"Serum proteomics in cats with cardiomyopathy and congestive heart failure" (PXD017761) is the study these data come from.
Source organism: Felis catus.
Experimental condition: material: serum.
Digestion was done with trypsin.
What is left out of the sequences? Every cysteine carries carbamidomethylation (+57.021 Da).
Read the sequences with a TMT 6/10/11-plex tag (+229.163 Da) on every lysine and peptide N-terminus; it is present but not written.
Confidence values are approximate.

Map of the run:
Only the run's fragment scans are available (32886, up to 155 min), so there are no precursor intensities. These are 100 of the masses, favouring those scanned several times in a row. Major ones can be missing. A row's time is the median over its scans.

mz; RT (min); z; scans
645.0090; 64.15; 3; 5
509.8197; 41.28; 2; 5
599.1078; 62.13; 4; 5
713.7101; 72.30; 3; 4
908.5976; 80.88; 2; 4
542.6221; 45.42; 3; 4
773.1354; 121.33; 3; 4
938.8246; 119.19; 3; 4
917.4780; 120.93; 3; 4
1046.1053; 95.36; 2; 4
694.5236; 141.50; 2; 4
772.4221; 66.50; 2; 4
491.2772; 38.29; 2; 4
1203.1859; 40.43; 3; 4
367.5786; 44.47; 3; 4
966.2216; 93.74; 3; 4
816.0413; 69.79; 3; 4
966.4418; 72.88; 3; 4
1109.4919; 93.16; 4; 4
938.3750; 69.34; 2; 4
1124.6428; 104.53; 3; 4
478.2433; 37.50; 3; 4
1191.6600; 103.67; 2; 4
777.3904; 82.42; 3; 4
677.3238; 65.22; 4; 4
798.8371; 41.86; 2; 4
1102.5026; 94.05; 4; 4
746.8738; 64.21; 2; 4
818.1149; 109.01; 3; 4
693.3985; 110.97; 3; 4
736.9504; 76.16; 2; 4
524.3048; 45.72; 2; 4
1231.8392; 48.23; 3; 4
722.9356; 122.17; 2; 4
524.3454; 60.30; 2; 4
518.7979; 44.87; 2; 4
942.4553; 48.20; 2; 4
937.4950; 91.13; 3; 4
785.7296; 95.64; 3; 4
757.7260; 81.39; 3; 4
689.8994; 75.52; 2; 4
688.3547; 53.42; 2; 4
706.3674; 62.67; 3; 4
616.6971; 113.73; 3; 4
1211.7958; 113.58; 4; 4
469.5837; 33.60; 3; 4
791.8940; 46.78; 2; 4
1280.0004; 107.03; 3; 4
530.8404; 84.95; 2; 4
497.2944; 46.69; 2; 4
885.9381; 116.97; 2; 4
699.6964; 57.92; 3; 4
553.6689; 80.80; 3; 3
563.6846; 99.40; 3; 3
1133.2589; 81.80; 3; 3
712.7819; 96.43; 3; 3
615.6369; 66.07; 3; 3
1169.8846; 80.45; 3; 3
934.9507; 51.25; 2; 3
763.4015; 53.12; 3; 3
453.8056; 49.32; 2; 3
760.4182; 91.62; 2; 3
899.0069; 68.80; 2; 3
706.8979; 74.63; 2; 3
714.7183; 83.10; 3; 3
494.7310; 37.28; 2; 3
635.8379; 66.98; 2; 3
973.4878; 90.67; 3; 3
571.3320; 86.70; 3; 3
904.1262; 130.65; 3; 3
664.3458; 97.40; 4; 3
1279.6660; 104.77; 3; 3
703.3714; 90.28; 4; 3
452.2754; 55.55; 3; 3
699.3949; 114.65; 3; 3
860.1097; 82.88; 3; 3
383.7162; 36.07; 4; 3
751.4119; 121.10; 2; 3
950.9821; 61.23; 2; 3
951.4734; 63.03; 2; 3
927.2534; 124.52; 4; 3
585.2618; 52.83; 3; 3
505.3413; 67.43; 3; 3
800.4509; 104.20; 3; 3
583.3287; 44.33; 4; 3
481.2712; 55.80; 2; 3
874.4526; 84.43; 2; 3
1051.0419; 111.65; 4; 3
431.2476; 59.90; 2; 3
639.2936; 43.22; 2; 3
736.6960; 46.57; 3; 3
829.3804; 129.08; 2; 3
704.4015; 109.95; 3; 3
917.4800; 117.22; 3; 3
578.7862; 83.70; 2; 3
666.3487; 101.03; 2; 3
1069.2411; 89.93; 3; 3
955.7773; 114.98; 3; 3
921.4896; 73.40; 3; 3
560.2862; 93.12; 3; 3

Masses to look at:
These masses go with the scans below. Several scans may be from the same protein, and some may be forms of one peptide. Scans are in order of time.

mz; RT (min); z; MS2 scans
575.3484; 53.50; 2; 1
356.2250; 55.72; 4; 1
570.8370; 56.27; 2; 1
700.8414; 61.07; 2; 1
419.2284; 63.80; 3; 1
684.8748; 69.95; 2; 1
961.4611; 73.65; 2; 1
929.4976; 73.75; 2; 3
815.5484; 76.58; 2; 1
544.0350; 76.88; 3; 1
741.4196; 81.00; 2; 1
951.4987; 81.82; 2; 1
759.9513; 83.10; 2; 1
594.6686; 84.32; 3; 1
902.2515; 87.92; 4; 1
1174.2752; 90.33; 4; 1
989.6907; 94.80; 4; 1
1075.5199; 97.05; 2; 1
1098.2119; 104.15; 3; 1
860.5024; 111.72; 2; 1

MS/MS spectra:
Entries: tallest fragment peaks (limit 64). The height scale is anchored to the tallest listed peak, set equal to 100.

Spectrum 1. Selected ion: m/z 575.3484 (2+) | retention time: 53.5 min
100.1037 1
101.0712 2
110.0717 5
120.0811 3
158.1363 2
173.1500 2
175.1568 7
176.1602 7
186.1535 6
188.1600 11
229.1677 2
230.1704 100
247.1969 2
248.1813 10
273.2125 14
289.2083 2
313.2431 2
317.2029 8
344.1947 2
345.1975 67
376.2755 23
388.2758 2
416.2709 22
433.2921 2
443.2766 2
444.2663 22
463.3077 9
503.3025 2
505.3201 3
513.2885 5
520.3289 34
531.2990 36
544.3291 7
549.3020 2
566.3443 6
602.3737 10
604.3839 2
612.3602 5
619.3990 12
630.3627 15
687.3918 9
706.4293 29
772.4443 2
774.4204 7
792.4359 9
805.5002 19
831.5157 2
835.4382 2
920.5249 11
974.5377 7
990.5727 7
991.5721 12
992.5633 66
Peptide candidates:
#1 DVSVGSK - 0.99
Interpreted peaks: 230.1704 = cleaved tag; 317.2029 = a1; 345.1975 = b1; 376.2755 = y1; 416.2709 = a2; 444.2663 = b2; 463.3077 = y2; 503.3025 = a3; 513.2885 = b3-H2O; 520.3289 = y3; 531.2990 = b3; 566.3443 = prec-H2O 2+; 602.3737 = y4-NH3; 612.3602 = b4-H2O; 619.3990 = y4; 630.3627 = b4; 687.3918 = b5; 706.4293 = y5; 774.4204 = b6; 805.5002 = y6

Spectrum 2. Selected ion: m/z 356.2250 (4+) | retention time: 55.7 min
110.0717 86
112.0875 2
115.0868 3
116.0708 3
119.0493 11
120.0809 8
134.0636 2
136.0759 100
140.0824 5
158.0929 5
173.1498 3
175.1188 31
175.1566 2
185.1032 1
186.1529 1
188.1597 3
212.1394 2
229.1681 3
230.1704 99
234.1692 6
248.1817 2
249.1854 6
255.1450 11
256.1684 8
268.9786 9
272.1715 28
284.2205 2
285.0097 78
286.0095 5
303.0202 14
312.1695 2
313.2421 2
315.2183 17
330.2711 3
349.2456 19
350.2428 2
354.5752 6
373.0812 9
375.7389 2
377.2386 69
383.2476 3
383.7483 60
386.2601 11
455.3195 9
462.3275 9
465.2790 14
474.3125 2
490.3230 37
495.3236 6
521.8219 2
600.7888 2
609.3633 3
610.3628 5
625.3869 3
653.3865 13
Peptide candidates:
#1 FLYHKPR as its M+3 isotope - 0.99
Interpreted peaks: 110.0717 = H immonium; 112.0875 = R-NH3 immonium; 120.0809 = F immonium; 136.0759 = Y immonium; 158.0929 = y1-NH3; 175.1188 = y1; 230.1704 = cleaved tag; 255.1450 = y2-NH3; 256.1684 = y4 3+; 272.1715 = y2; 315.2183 = y3 2+; 349.2456 = a1; 377.2386 = b1; 383.7483 = y4 2+; 455.3195 = internal KP; 462.3275 = a2; 465.2790 = y5 2+; 490.3230 = b2; 495.3236 = internal HK; 521.8219 = y6 2+; 625.3869 = a3; 653.3865 = b3

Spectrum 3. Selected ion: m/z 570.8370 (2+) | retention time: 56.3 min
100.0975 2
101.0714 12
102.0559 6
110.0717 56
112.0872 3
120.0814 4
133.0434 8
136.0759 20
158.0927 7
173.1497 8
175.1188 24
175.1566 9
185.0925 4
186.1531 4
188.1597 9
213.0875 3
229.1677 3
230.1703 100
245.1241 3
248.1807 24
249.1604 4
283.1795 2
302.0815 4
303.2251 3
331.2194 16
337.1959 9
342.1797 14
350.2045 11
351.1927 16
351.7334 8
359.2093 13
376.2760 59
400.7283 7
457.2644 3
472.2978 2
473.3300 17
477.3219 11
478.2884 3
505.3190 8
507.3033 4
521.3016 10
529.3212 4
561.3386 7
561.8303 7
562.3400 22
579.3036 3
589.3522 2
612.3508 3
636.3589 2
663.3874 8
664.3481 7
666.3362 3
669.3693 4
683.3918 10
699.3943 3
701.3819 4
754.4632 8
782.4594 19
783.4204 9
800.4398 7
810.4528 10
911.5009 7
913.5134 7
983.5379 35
Peptide candidates:
#1 ELGPGVPSR - 0.90
Interpreted peaks: 102.0559 = E immonium; 112.0872 = R-NH3 immonium; 158.0927 = y1-NH3; 175.1188 = y1; 230.1703 = cleaved tag; 245.1241 = y2-NH3; 331.2194 = a1; 342.1797 = y3-NH3; 359.2093 = b1; 472.2978 = b2; 529.3212 = b3; 561.8303 = prec-H2O 2+; 612.3508 = y6; 669.3693 = y7; 683.3918 = b5; 754.4632 = a6; 782.4594 = b6

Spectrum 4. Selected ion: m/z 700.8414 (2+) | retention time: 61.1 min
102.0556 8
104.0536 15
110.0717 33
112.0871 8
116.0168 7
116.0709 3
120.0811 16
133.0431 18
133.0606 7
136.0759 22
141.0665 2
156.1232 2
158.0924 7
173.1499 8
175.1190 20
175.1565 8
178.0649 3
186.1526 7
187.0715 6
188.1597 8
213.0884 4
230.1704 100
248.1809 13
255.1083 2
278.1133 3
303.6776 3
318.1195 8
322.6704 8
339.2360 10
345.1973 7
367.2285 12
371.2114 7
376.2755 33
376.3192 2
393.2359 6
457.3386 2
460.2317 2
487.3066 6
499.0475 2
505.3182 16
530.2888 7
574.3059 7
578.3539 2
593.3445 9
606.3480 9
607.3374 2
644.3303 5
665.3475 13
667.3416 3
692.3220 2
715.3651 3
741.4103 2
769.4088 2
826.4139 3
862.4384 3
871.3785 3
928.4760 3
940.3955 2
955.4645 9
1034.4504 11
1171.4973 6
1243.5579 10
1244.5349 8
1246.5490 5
Peptide candidates:
#1 HYNAFGFCR - 0.99
Interpreted peaks: 110.0717 = H immonium; 112.0871 = R-NH3 immonium; 120.0811 = F immonium; 133.0431 = C(cam) immonium; 136.0759 = Y immonium; 158.0924 = y1-NH3; 175.1190 = y1; 230.1704 = cleaved tag; 318.1195 = y2-NH3; 339.2360 = a1; 367.2285 = b1; 460.2317 = b6 2+; 530.2888 = b2; 644.3303 = b3; 692.3220 = prec-NH3 2+; 715.3651 = b4; 862.4384 = b5; 871.3785 = y7; 1034.4504 = y8

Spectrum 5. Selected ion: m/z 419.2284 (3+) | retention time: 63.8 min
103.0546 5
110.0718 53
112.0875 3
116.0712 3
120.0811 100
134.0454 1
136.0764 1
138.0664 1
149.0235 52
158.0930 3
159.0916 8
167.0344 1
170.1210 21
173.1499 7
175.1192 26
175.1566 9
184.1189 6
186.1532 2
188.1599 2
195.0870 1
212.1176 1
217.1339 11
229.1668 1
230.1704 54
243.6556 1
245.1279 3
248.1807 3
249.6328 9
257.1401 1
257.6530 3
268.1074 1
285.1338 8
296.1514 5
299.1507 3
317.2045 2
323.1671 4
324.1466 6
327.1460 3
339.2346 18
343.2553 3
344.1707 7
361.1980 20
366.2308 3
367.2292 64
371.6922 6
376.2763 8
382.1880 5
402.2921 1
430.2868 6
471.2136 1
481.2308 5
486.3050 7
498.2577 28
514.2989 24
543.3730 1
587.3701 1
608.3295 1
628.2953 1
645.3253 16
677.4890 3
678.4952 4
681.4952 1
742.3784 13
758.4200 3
Peptide candidates:
#1 HFPFHWR - 0.99
Interpreted peaks: 110.0718 = H immonium; 112.0875 = R-NH3 immonium; 120.0811 = F immonium; 158.0930 = y1-NH3; 159.0916 = W immonium; 175.1192 = y1; 184.1189 = b1 2+; 217.1339 = internal FP-CO; 230.1704 = cleaved tag; 245.1279 = internal FP; 249.6328 = y3 2+; 257.1401 = internal FH-CO; 257.6530 = b2 2+; 285.1338 = internal FH; 296.1514 = internal HW-CO; 323.1671 = y4 2+; 324.1466 = internal HW; 339.2346 = a1; 344.1707 = y2-NH3; 361.1980 = y2; 367.2292 = b1; 371.6922 = y5 2+; 382.1880 = internal PFH; 471.2136 = internal FHW; 481.2308 = y3-NH3; 486.3050 = a2; 498.2577 = y3; 514.2989 = b2; 628.2953 = y4-NH3; 645.3253 = y4; 742.3784 = y5; 758.4200 = b4

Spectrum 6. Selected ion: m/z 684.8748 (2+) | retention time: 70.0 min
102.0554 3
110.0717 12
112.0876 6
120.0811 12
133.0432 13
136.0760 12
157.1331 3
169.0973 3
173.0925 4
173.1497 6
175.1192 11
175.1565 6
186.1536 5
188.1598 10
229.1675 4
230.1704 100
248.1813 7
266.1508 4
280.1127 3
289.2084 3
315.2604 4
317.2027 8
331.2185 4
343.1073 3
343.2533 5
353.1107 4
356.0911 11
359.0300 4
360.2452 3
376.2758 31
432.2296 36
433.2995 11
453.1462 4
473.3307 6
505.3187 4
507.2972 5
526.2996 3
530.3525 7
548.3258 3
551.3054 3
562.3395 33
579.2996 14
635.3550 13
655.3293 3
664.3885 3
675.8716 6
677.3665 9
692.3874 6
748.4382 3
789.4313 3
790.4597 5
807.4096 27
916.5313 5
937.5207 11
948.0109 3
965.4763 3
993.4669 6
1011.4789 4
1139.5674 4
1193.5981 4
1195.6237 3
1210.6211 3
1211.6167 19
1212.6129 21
Peptide candidates:
#1 SDFLDGEK - 0.99
Interpreted peaks: 102.0554 = E immonium; 120.0811 = F immonium; 230.1704 = cleaved tag; 289.2084 = a1; 317.2027 = b1; 376.2758 = y1; 432.2296 = b2; 505.3187 = y2; 551.3054 = a3; 562.3395 = y3; 579.2996 = b3; 664.3885 = a4; 675.8716 = prec-H2O 2+; 677.3665 = y4; 692.3874 = b4; 807.4096 = b5; 937.5207 = y6; 965.4763 = a7; 993.4669 = b7

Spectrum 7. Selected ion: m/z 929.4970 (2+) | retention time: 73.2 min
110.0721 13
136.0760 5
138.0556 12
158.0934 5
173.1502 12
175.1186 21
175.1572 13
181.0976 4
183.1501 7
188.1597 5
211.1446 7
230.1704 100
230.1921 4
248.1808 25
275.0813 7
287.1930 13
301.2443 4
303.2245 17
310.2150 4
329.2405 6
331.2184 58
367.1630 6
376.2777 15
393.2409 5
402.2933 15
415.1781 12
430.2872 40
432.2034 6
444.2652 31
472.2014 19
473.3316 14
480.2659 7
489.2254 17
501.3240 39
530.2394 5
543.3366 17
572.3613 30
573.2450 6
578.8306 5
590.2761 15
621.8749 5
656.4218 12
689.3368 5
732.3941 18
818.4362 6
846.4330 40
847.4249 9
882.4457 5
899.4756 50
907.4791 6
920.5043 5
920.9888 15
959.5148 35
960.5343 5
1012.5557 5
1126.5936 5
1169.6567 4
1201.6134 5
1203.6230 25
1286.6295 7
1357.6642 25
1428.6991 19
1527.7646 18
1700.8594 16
Peptide candidates:
#1 TVAACNLPIVTGPCR - 0.99
Interpreted peaks: 158.0934 = y1-NH3; 175.1186 = y1; 183.1501 = internal LP-CO; 211.1446 = internal LP; 230.1704 = cleaved tag; 275.0813 = internal CN; 303.2245 = a1; 331.2184 = b1; 402.2933 = a2; 415.1781 = y3-NH3; 430.2872 = b2; 432.2034 = y3; 472.2014 = y4-NH3; 473.3316 = a3; 489.2254 = y4; 501.3240 = b3; 572.3613 = b4; 573.2450 = y5-NH3; 590.2761 = y5; 689.3368 = y6; 732.3941 = b5; 818.4362 = a6; 846.4330 = b6; 882.4457 = y8-NH3; 899.4756 = y8; 920.5043 = prec-H2O 2+; 920.9888 = prec-NH3 2+; 959.5148 = b7; 1012.5557 = y9; 1126.5936 = y10; 1169.6567 = b9; 1286.6295 = y11; 1357.6642 = y12; 1428.6991 = y13; 1527.7646 = y14

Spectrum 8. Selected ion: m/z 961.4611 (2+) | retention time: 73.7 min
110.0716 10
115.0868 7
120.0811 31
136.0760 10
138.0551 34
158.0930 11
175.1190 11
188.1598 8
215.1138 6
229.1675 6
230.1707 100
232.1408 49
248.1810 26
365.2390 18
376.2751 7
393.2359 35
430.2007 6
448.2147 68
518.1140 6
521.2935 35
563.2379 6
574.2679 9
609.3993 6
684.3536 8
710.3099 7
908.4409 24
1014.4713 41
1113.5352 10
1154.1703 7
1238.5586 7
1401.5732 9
Peptide candidates:
#1 YQYNTDVVFDSEGR - 0.99
Interpreted peaks: 120.0811 = F immonium; 136.0760 = Y immonium; 158.0930 = y1-NH3; 175.1190 = y1; 215.1138 = y2-NH3; 230.1707 = cleaved tag; 232.1408 = y2; 365.2390 = a1; 393.2359 = b1; 430.2007 = y4-H2O; 448.2147 = y4; 521.2935 = b2; 563.2379 = y5; 684.3536 = b3; 710.3099 = y6; 908.4409 = y8; 1014.4713 = b6; 1113.5352 = b7; 1238.5586 = y11

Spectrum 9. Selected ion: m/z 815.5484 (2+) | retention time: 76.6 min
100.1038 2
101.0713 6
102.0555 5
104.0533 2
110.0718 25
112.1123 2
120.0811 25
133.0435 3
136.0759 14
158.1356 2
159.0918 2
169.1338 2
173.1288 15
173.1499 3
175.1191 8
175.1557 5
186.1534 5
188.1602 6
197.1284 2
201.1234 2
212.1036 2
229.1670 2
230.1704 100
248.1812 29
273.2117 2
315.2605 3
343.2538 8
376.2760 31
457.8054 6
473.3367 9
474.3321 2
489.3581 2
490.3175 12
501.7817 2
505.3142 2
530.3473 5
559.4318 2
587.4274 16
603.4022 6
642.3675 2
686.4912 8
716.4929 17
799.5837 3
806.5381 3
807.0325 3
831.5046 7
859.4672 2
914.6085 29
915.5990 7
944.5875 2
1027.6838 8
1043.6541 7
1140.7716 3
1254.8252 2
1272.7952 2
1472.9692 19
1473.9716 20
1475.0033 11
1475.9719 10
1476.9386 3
Peptide candidates:
#1 KVLDLINK - 0.99
Interpreted peaks: 230.1704 = cleaved tag; 376.2760 = y1; 457.8054 = b4 2+; 490.3175 = y2; 559.4318 = a1; 587.4274 = b1; 603.4022 = y3; 686.4912 = b2; 716.4929 = y4; 799.5837 = b3; 806.5381 = prec-H2O 2+; 807.0325 = prec-NH3 2+; 831.5046 = y5; 914.6085 = b4; 944.5875 = y6; 1027.6838 = b5; 1043.6541 = y7; 1140.7716 = b6; 1254.8252 = b7

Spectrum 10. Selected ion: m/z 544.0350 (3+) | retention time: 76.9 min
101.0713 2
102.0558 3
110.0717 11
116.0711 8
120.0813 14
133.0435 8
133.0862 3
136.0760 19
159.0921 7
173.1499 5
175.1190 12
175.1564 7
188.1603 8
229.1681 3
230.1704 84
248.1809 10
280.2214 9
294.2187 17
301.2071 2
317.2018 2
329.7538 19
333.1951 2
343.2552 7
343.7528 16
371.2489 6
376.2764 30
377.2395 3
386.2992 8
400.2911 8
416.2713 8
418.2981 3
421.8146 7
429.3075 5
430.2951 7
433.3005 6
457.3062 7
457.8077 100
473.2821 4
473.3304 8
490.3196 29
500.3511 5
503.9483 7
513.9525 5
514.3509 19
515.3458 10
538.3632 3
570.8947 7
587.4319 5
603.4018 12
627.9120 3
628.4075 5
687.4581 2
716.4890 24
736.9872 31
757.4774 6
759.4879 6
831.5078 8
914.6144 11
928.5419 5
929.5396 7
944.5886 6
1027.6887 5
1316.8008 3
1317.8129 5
The same neutral mass as scan 9, in a different charge state and at about the same time. The peaks in common include scan 9's b4 2+, b5, y1, y2, y3, y4, y5 and y6.
Peptide candidates:
#1 KVLDLINK - 0.99
Interpreted peaks: 230.1704 = cleaved tag; 294.2187 = b1 2+; 343.7528 = b2 2+; 376.2764 = y1; 400.2911 = b3 2+; 457.8077 = b4 2+; 490.3196 = y2; 514.3509 = b5 2+; 538.3632 = prec-NH3 3+; 570.8947 = b6 2+; 587.4319 = b1; 603.4018 = y3; 627.9120 = b7 2+; 716.4890 = y4; 831.5078 = y5; 914.6144 = b4; 944.5886 = y6; 1027.6887 = b5

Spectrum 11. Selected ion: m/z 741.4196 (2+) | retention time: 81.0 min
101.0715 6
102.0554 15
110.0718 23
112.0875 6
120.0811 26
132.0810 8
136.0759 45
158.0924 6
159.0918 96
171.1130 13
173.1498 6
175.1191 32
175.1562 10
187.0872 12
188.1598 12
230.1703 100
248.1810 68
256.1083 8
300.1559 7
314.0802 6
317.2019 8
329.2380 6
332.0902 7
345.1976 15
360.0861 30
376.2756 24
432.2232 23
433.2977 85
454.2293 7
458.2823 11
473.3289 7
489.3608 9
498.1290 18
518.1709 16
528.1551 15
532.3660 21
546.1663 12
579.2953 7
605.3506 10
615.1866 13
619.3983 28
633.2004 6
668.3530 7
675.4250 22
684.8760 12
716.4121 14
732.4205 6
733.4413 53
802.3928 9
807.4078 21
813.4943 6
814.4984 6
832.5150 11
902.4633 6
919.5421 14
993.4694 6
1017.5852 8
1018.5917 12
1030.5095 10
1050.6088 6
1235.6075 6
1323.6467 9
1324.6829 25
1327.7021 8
Relative to scan 6, this peptide measures about 113.09 Da heavier. Shared peaks include scan 6's b1, b2, b3, b5 and b7. Moved by the same mass: that scan's y1 to 489.3608 (y2 here), y3 to 675.4250 (y4 here), y6 to 1050.6088 (y7 here).
Peptide candidates:
#1 SDFLDGEKL - 0.55
Interpreted peaks: 102.0554 = E immonium; 120.0811 = F immonium; 230.1703 = cleaved tag; 317.2019 = b1; 432.2232 = b2; 489.3608 = y2; 579.2953 = b3; 675.4250 = y4; 732.4205 = prec-H2O 2+; 807.4078 = b5; 993.4694 = b7; 1050.6088 = y7

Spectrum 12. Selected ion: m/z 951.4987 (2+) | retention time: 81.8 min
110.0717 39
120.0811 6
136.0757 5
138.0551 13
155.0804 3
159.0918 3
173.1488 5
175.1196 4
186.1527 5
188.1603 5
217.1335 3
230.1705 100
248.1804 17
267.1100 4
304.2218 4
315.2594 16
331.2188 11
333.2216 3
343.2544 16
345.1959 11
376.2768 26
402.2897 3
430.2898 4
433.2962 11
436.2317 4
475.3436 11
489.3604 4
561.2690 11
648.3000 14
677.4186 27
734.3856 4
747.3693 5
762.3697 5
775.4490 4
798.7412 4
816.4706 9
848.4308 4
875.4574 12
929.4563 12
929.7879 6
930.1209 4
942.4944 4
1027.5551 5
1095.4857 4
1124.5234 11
Peptide candidates:
#1 DSESVTFETPFGK - 0.99
Interpreted peaks: 120.0811 = F immonium; 230.1705 = cleaved tag; 345.1959 = b1; 376.2768 = y1; 433.2962 = y2; 561.2690 = b3; 648.3000 = b4; 677.4186 = y4; 747.3693 = b5; 942.4944 = prec-H2O 2+; 1124.5234 = b8

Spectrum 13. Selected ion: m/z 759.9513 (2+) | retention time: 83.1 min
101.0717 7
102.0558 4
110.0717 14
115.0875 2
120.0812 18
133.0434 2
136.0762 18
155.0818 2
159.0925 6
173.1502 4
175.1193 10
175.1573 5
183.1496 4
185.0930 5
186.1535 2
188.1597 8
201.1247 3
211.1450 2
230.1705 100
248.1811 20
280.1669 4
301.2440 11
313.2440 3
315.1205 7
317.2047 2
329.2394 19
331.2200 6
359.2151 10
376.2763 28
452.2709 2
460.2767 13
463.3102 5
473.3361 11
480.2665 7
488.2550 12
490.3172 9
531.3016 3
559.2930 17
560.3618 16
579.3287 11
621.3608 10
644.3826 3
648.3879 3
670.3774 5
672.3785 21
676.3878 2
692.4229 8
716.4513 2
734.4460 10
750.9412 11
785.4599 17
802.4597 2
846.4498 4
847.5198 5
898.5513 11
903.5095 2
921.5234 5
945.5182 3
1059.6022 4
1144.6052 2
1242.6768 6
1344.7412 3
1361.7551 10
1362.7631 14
Peptide candidates:
#1 EEALLLMNK - 0.99
Interpreted peaks: 102.0558 = E immonium; 230.1705 = cleaved tag; 331.2200 = a1; 359.2151 = b1; 376.2763 = y1; 488.2550 = b2; 490.3172 = y2; 531.3016 = a3; 559.2930 = b3; 621.3608 = y3; 644.3826 = a4; 672.3785 = b4; 734.4460 = y4; 750.9412 = prec-H2O 2+; 785.4599 = b5; 847.5198 = y5; 898.5513 = b6

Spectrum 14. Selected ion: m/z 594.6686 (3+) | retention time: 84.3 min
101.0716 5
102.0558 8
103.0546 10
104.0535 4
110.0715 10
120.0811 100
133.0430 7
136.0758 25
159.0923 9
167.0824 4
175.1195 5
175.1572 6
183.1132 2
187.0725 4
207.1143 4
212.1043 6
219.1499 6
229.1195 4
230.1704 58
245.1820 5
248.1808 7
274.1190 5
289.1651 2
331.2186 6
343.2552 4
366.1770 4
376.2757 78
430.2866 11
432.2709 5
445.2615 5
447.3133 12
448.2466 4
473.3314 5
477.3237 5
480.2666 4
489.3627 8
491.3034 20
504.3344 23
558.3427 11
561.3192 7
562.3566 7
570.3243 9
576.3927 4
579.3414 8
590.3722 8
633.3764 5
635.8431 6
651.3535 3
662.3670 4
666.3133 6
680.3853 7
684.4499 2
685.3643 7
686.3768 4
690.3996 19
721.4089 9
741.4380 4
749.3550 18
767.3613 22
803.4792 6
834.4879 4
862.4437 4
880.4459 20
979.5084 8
Peptide candidates:
#1 MSMSTLVLGEGAK - 0.99
Interpreted peaks: 102.0558 = E immonium; 104.0535 = M immonium; 230.1704 = cleaved tag; 376.2757 = y1; 430.2866 = y2-NH3; 447.3133 = y2; 448.2466 = b2; 504.3344 = y3; 633.3764 = y4; 666.3133 = b4; 690.3996 = y5; 749.3550 = b5-H2O; 767.3613 = b5; 803.4792 = y6; 862.4437 = b6-H2O; 880.4459 = b6; 979.5084 = b7

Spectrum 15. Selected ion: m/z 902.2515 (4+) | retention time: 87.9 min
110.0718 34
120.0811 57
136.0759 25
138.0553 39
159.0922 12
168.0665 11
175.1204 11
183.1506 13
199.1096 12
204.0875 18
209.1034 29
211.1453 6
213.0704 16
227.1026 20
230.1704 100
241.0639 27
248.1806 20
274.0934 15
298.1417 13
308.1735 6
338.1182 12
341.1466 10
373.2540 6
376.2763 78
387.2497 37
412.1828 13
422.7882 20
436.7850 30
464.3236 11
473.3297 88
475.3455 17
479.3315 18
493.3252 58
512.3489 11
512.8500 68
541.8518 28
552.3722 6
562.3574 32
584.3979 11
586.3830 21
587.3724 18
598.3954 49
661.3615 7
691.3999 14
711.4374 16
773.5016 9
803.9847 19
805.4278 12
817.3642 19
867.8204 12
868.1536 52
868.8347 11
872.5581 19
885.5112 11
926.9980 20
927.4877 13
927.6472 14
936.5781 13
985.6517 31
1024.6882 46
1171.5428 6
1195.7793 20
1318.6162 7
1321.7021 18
Peptide candidates:
#1 KGEVLPLPEANFPSFSLPDHSNALNPK - 0.90
Interpreted peaks: 110.0718 = H immonium; 120.0811 = F immonium; 183.1506 = internal LP-CO; 199.1096 = internal PE-CO; 211.1453 = internal LP; 227.1026 = internal PE; 230.1704 = cleaved tag; 298.1417 = internal PEA; 376.2763 = y1; 387.2497 = b3 2+; 412.1828 = internal PEAN; 436.7850 = b4 2+; 473.3297 = y2; 493.3252 = b5 2+; 541.8518 = b6 2+; 587.3724 = y3; 598.3954 = b7 2+; 661.3615 = y10 2+; 711.4374 = b9 2+; 773.5016 = b3; 803.9847 = b11 2+; 872.5581 = b4; 926.9980 = y15 2+; 985.6517 = b5; 1195.7793 = b7; 1321.7021 = y10

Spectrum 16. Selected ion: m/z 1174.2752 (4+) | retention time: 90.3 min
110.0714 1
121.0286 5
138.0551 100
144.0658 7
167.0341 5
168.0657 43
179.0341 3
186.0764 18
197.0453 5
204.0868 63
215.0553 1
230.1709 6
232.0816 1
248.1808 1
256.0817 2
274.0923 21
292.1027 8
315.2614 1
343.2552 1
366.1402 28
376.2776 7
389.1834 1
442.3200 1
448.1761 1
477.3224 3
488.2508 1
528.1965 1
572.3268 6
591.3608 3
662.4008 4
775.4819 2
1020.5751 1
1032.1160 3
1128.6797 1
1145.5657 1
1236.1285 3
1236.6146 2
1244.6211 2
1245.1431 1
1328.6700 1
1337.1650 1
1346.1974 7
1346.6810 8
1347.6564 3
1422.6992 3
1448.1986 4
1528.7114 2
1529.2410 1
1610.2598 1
Peptide candidates:
#1 LNDFN(HexNAc4Hex5NeuAc2)CTTSSVSSALANTK as its M+1 isotope - 0.90
Interpreted peaks: 138.0551 = ox HexNAc fragment; 144.0658 = ox HexNAc fragment; 168.0657 = ox HexNAc-2H2O; 186.0764 = ox HexNAc-H2O; 204.0868 = ox HexNAc; 230.1709 = cleaved tag; 274.0923 = ox NeuAc-H2O; 292.1027 = ox NeuAc; 315.2614 = a1; 343.2552 = b1; 366.1402 = ox HexHexNAc; 376.2776 = y1; 477.3224 = y2; 528.1965 = ox Hex2HexNAc; 572.3268 = b3; 591.3608 = y3; 662.4008 = y4; 775.4819 = y5; 1020.5751 = y8; 1244.6211 = Y0 2+; 1346.1974 = Y1 2+

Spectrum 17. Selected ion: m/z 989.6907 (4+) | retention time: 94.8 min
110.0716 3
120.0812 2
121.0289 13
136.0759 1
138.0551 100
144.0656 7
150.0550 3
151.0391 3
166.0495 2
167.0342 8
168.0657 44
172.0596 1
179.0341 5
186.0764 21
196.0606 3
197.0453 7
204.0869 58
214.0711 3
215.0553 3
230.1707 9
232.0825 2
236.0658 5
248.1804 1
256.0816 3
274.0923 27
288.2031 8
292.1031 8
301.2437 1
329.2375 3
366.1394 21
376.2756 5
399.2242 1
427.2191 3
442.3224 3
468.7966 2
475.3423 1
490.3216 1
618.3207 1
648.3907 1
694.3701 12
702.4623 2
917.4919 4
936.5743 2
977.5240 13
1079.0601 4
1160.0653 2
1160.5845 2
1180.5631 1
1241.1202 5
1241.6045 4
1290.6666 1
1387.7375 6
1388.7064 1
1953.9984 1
Peptide candidates:
#1 VIATYLN(HexNAc4Hex5NeuAc2)ESQDLR - 0.90
Interpreted peaks: 136.0759 = Y immonium; 138.0551 = ox HexNAc fragment; 144.0656 = ox HexNAc fragment; 168.0657 = ox HexNAc-2H2O; 186.0764 = ox HexNAc-H2O; 204.0869 = ox HexNAc; 230.1707 = cleaved tag; 274.0923 = ox NeuAc-H2O; 288.2031 = y2; 292.1031 = ox NeuAc; 301.2437 = a1; 329.2375 = b1; 366.1394 = ox HexHexNAc; 442.3224 = b2; 618.3207 = y5; 977.5240 = Y1 2+; 1079.0601 = Y2 2+; 1160.0653 = Y3 2+; 1241.1202 = Y4 2+; 1953.9984 = Y1

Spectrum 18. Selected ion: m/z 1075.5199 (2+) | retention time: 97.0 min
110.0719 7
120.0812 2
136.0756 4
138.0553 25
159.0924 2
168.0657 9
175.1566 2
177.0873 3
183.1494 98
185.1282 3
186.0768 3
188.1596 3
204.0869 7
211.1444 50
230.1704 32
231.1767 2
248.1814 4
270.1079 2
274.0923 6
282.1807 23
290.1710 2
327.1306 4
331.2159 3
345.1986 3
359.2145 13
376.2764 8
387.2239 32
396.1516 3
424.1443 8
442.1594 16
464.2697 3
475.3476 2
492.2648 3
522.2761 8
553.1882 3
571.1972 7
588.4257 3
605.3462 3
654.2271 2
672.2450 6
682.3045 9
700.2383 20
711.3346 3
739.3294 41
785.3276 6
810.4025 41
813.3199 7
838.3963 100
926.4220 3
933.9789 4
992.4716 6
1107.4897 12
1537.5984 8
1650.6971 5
Peptide candidates:
#1 EYCGVPGN(deam)GDEELLPIAS - 0.90
Interpreted peaks: 136.0756 = Y immonium; 177.0873 = y2; 230.1704 = cleaved tag; 270.1079 = internal PGN(deam); 282.1807 = internal PIA; 290.1710 = y3; 327.1306 = internal PGN(deam)G; 331.2159 = a1; 359.2145 = b1; 387.2239 = y4; 442.1594 = internal PGN(deam)GD; 522.2761 = b2; 571.1972 = internal PGN(deam)GDE; 682.3045 = b3; 711.3346 = a4; 739.3294 = b4; 810.4025 = a5; 838.3963 = b5; 992.4716 = b7; 1107.4897 = b8

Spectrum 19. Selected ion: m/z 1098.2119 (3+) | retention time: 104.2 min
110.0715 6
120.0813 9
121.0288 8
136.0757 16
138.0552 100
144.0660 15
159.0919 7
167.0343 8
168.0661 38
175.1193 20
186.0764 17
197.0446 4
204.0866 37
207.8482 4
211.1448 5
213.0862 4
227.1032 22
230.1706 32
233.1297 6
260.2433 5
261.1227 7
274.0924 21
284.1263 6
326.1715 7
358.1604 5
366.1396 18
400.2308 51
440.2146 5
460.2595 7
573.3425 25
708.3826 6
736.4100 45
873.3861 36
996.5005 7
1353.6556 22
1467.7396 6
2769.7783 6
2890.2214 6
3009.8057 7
Peptide candidates:
#1 ETIYPYLEDIPDPEVNWIPCTDPQR as its M+3 isotope - 0.90
Interpreted peaks: 136.0757 = Y immonium; 159.0919 = W immonium; 175.1193 = y1; 230.1706 = cleaved tag; 326.1715 = internal DIP; 358.1604 = internal LED; 400.2308 = y3; 440.2146 = internal PEVN; 460.2595 = b2; 573.3425 = b3; 736.4100 = b4; 873.3861 = y7; 1353.6556 = b9

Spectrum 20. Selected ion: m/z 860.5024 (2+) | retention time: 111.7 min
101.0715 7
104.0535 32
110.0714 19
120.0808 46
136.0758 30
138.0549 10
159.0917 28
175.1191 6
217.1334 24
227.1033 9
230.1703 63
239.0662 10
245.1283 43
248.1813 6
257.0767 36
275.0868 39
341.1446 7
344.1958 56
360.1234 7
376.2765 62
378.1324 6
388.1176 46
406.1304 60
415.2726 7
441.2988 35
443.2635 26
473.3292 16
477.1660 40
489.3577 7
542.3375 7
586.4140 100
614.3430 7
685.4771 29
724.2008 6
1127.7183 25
Peptide candidates: no reliable match

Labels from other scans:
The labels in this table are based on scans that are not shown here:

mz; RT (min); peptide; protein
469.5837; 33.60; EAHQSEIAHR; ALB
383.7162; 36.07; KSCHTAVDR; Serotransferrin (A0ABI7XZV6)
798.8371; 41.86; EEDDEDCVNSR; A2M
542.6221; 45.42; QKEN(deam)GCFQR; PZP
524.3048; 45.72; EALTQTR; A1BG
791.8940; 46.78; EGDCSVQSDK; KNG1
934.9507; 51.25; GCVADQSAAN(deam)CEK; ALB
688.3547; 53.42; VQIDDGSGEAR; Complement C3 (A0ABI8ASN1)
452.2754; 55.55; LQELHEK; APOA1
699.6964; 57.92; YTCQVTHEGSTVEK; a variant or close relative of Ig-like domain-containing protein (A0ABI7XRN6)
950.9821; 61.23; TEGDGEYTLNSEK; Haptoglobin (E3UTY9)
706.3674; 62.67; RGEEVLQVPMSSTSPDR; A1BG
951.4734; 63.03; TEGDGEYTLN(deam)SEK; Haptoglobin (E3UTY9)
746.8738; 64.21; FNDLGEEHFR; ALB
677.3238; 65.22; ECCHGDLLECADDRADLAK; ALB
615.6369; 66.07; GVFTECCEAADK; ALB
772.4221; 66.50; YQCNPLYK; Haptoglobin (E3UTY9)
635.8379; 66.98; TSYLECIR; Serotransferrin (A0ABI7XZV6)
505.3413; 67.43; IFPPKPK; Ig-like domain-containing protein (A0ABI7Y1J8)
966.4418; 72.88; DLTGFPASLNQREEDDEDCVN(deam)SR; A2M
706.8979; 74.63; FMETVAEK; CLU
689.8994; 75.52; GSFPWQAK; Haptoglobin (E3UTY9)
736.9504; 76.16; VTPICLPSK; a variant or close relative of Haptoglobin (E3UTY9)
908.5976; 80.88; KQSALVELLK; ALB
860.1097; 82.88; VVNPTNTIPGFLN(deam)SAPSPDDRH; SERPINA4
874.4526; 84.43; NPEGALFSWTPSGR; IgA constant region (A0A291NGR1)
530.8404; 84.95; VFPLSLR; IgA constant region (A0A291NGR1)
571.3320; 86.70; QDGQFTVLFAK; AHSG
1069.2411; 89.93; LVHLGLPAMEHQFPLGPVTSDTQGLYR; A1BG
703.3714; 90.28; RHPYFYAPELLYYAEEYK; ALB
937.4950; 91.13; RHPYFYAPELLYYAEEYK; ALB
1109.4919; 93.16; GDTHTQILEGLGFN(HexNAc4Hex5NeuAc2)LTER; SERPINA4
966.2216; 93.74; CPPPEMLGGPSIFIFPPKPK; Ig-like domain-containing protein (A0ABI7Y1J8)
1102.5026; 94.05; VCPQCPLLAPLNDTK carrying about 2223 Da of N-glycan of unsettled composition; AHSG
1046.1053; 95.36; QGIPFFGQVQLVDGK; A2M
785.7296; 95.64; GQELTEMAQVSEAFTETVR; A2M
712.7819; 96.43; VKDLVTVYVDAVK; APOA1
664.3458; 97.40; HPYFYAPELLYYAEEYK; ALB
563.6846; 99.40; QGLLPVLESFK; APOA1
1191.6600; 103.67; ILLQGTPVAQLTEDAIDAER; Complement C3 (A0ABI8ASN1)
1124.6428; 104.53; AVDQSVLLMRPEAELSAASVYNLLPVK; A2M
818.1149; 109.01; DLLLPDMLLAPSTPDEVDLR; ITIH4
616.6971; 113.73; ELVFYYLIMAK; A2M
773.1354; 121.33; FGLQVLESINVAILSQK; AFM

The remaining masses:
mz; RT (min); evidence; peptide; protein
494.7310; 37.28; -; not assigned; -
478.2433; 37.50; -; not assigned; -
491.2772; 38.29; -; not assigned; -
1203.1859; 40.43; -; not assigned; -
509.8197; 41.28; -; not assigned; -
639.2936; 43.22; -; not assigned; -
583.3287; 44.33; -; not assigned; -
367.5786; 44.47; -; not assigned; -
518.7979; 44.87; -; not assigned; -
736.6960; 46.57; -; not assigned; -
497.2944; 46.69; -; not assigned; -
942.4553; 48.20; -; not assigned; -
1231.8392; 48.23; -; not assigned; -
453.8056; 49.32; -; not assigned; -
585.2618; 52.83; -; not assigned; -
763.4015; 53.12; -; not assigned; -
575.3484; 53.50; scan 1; DVSVGSK; VPREB3
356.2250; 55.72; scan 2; FLYHKPR as its M+3 isotope; AMBP
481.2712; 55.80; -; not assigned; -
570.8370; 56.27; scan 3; ELGPGVPSR; VPREB3
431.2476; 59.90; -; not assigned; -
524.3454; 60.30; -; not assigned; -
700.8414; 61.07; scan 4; HYNAFGFCR; HRG
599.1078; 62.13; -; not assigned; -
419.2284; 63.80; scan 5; HFPFHWR; HRG
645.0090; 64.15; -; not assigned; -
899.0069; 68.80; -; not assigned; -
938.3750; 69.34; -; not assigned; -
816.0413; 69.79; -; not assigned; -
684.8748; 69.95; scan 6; SDFLDGEK; HRG
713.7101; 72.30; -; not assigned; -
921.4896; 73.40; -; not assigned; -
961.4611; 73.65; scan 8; YQYNTDVVFDSEGR; VNN1
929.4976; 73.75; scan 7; TVAACNLPIVTGPCR; AMBP
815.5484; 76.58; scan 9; KVLDLINK; HRG
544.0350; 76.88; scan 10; KVLDLINK; HRG
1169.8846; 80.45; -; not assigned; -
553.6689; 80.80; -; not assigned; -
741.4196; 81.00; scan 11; SDFLDGEKL (uncertain); HRG, if the peptide is right
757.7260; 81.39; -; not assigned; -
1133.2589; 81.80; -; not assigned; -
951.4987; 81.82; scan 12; DSESVTFETPFGK; VNN1
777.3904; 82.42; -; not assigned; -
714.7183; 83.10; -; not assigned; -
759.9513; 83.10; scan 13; EEALLLMNK; VNN1
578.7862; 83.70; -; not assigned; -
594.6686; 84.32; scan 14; MSMSTLVLGEGAK; AMBP
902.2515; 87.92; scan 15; KGEVLPLPEANFPSFSLPDHSNALNPK; HRG
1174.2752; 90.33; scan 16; LNDFN(HexNAc4Hex5NeuAc2)CTTSSVSSALANTK as its M+1 isotope; HRG
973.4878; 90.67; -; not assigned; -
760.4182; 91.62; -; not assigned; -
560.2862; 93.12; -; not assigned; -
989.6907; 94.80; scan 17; VIATYLN(HexNAc4Hex5NeuAc2)ESQDLR; HRG
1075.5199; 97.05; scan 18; EYCGVPGN(deam)GDEELLPIAS; AMBP
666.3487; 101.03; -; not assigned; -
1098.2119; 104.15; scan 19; ETIYPYLEDIPDPEVNWIPCTDPQR as its M+3 isotope; VNN1
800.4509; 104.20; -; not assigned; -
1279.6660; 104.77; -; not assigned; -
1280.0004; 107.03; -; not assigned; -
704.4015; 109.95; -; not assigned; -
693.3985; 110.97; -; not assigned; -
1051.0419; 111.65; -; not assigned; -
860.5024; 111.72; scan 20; not assigned; -
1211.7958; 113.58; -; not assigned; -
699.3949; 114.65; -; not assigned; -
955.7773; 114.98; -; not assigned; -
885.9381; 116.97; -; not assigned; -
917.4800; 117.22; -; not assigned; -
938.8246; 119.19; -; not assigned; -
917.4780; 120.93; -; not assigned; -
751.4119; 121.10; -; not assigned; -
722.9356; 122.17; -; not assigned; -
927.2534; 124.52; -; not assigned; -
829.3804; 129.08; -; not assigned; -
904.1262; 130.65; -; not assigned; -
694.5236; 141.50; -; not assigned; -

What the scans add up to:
- Scans 1 and 3: 2 peptides of Ig-like domain-containing protein (VPREB3, A0ABI7ZXT2). These scans cover residues 46-52 and 78-86 of its 132 residues.
- Scans 2, 7, 14 and 18: 4 peptides of Protein AMBP (AMBP, E1CJT2). These scans cover residues 63-75, 107-113, 283-297 and 335-352 of its 352 residues.
- Scans 4, 5, 6, 9, 10, 15, 16 and 17: 7 peptides of Histidine-rich glycoprotein (HRG, A0ABI7ZG80). These scans cover residues 50-57, 124-155, 228-236, 482-488, 501-527 and 561-568 of its 571 residues. Scan 11 may belong here too.
- Scans 8, 12, 13 and 19: 4 peptides of CN hydrolase domain-containing protein (VNN1, A0ABI7XBF9). These scans cover residues 85-93, 128-152, 196-209 and 231-243 of its 538 residues.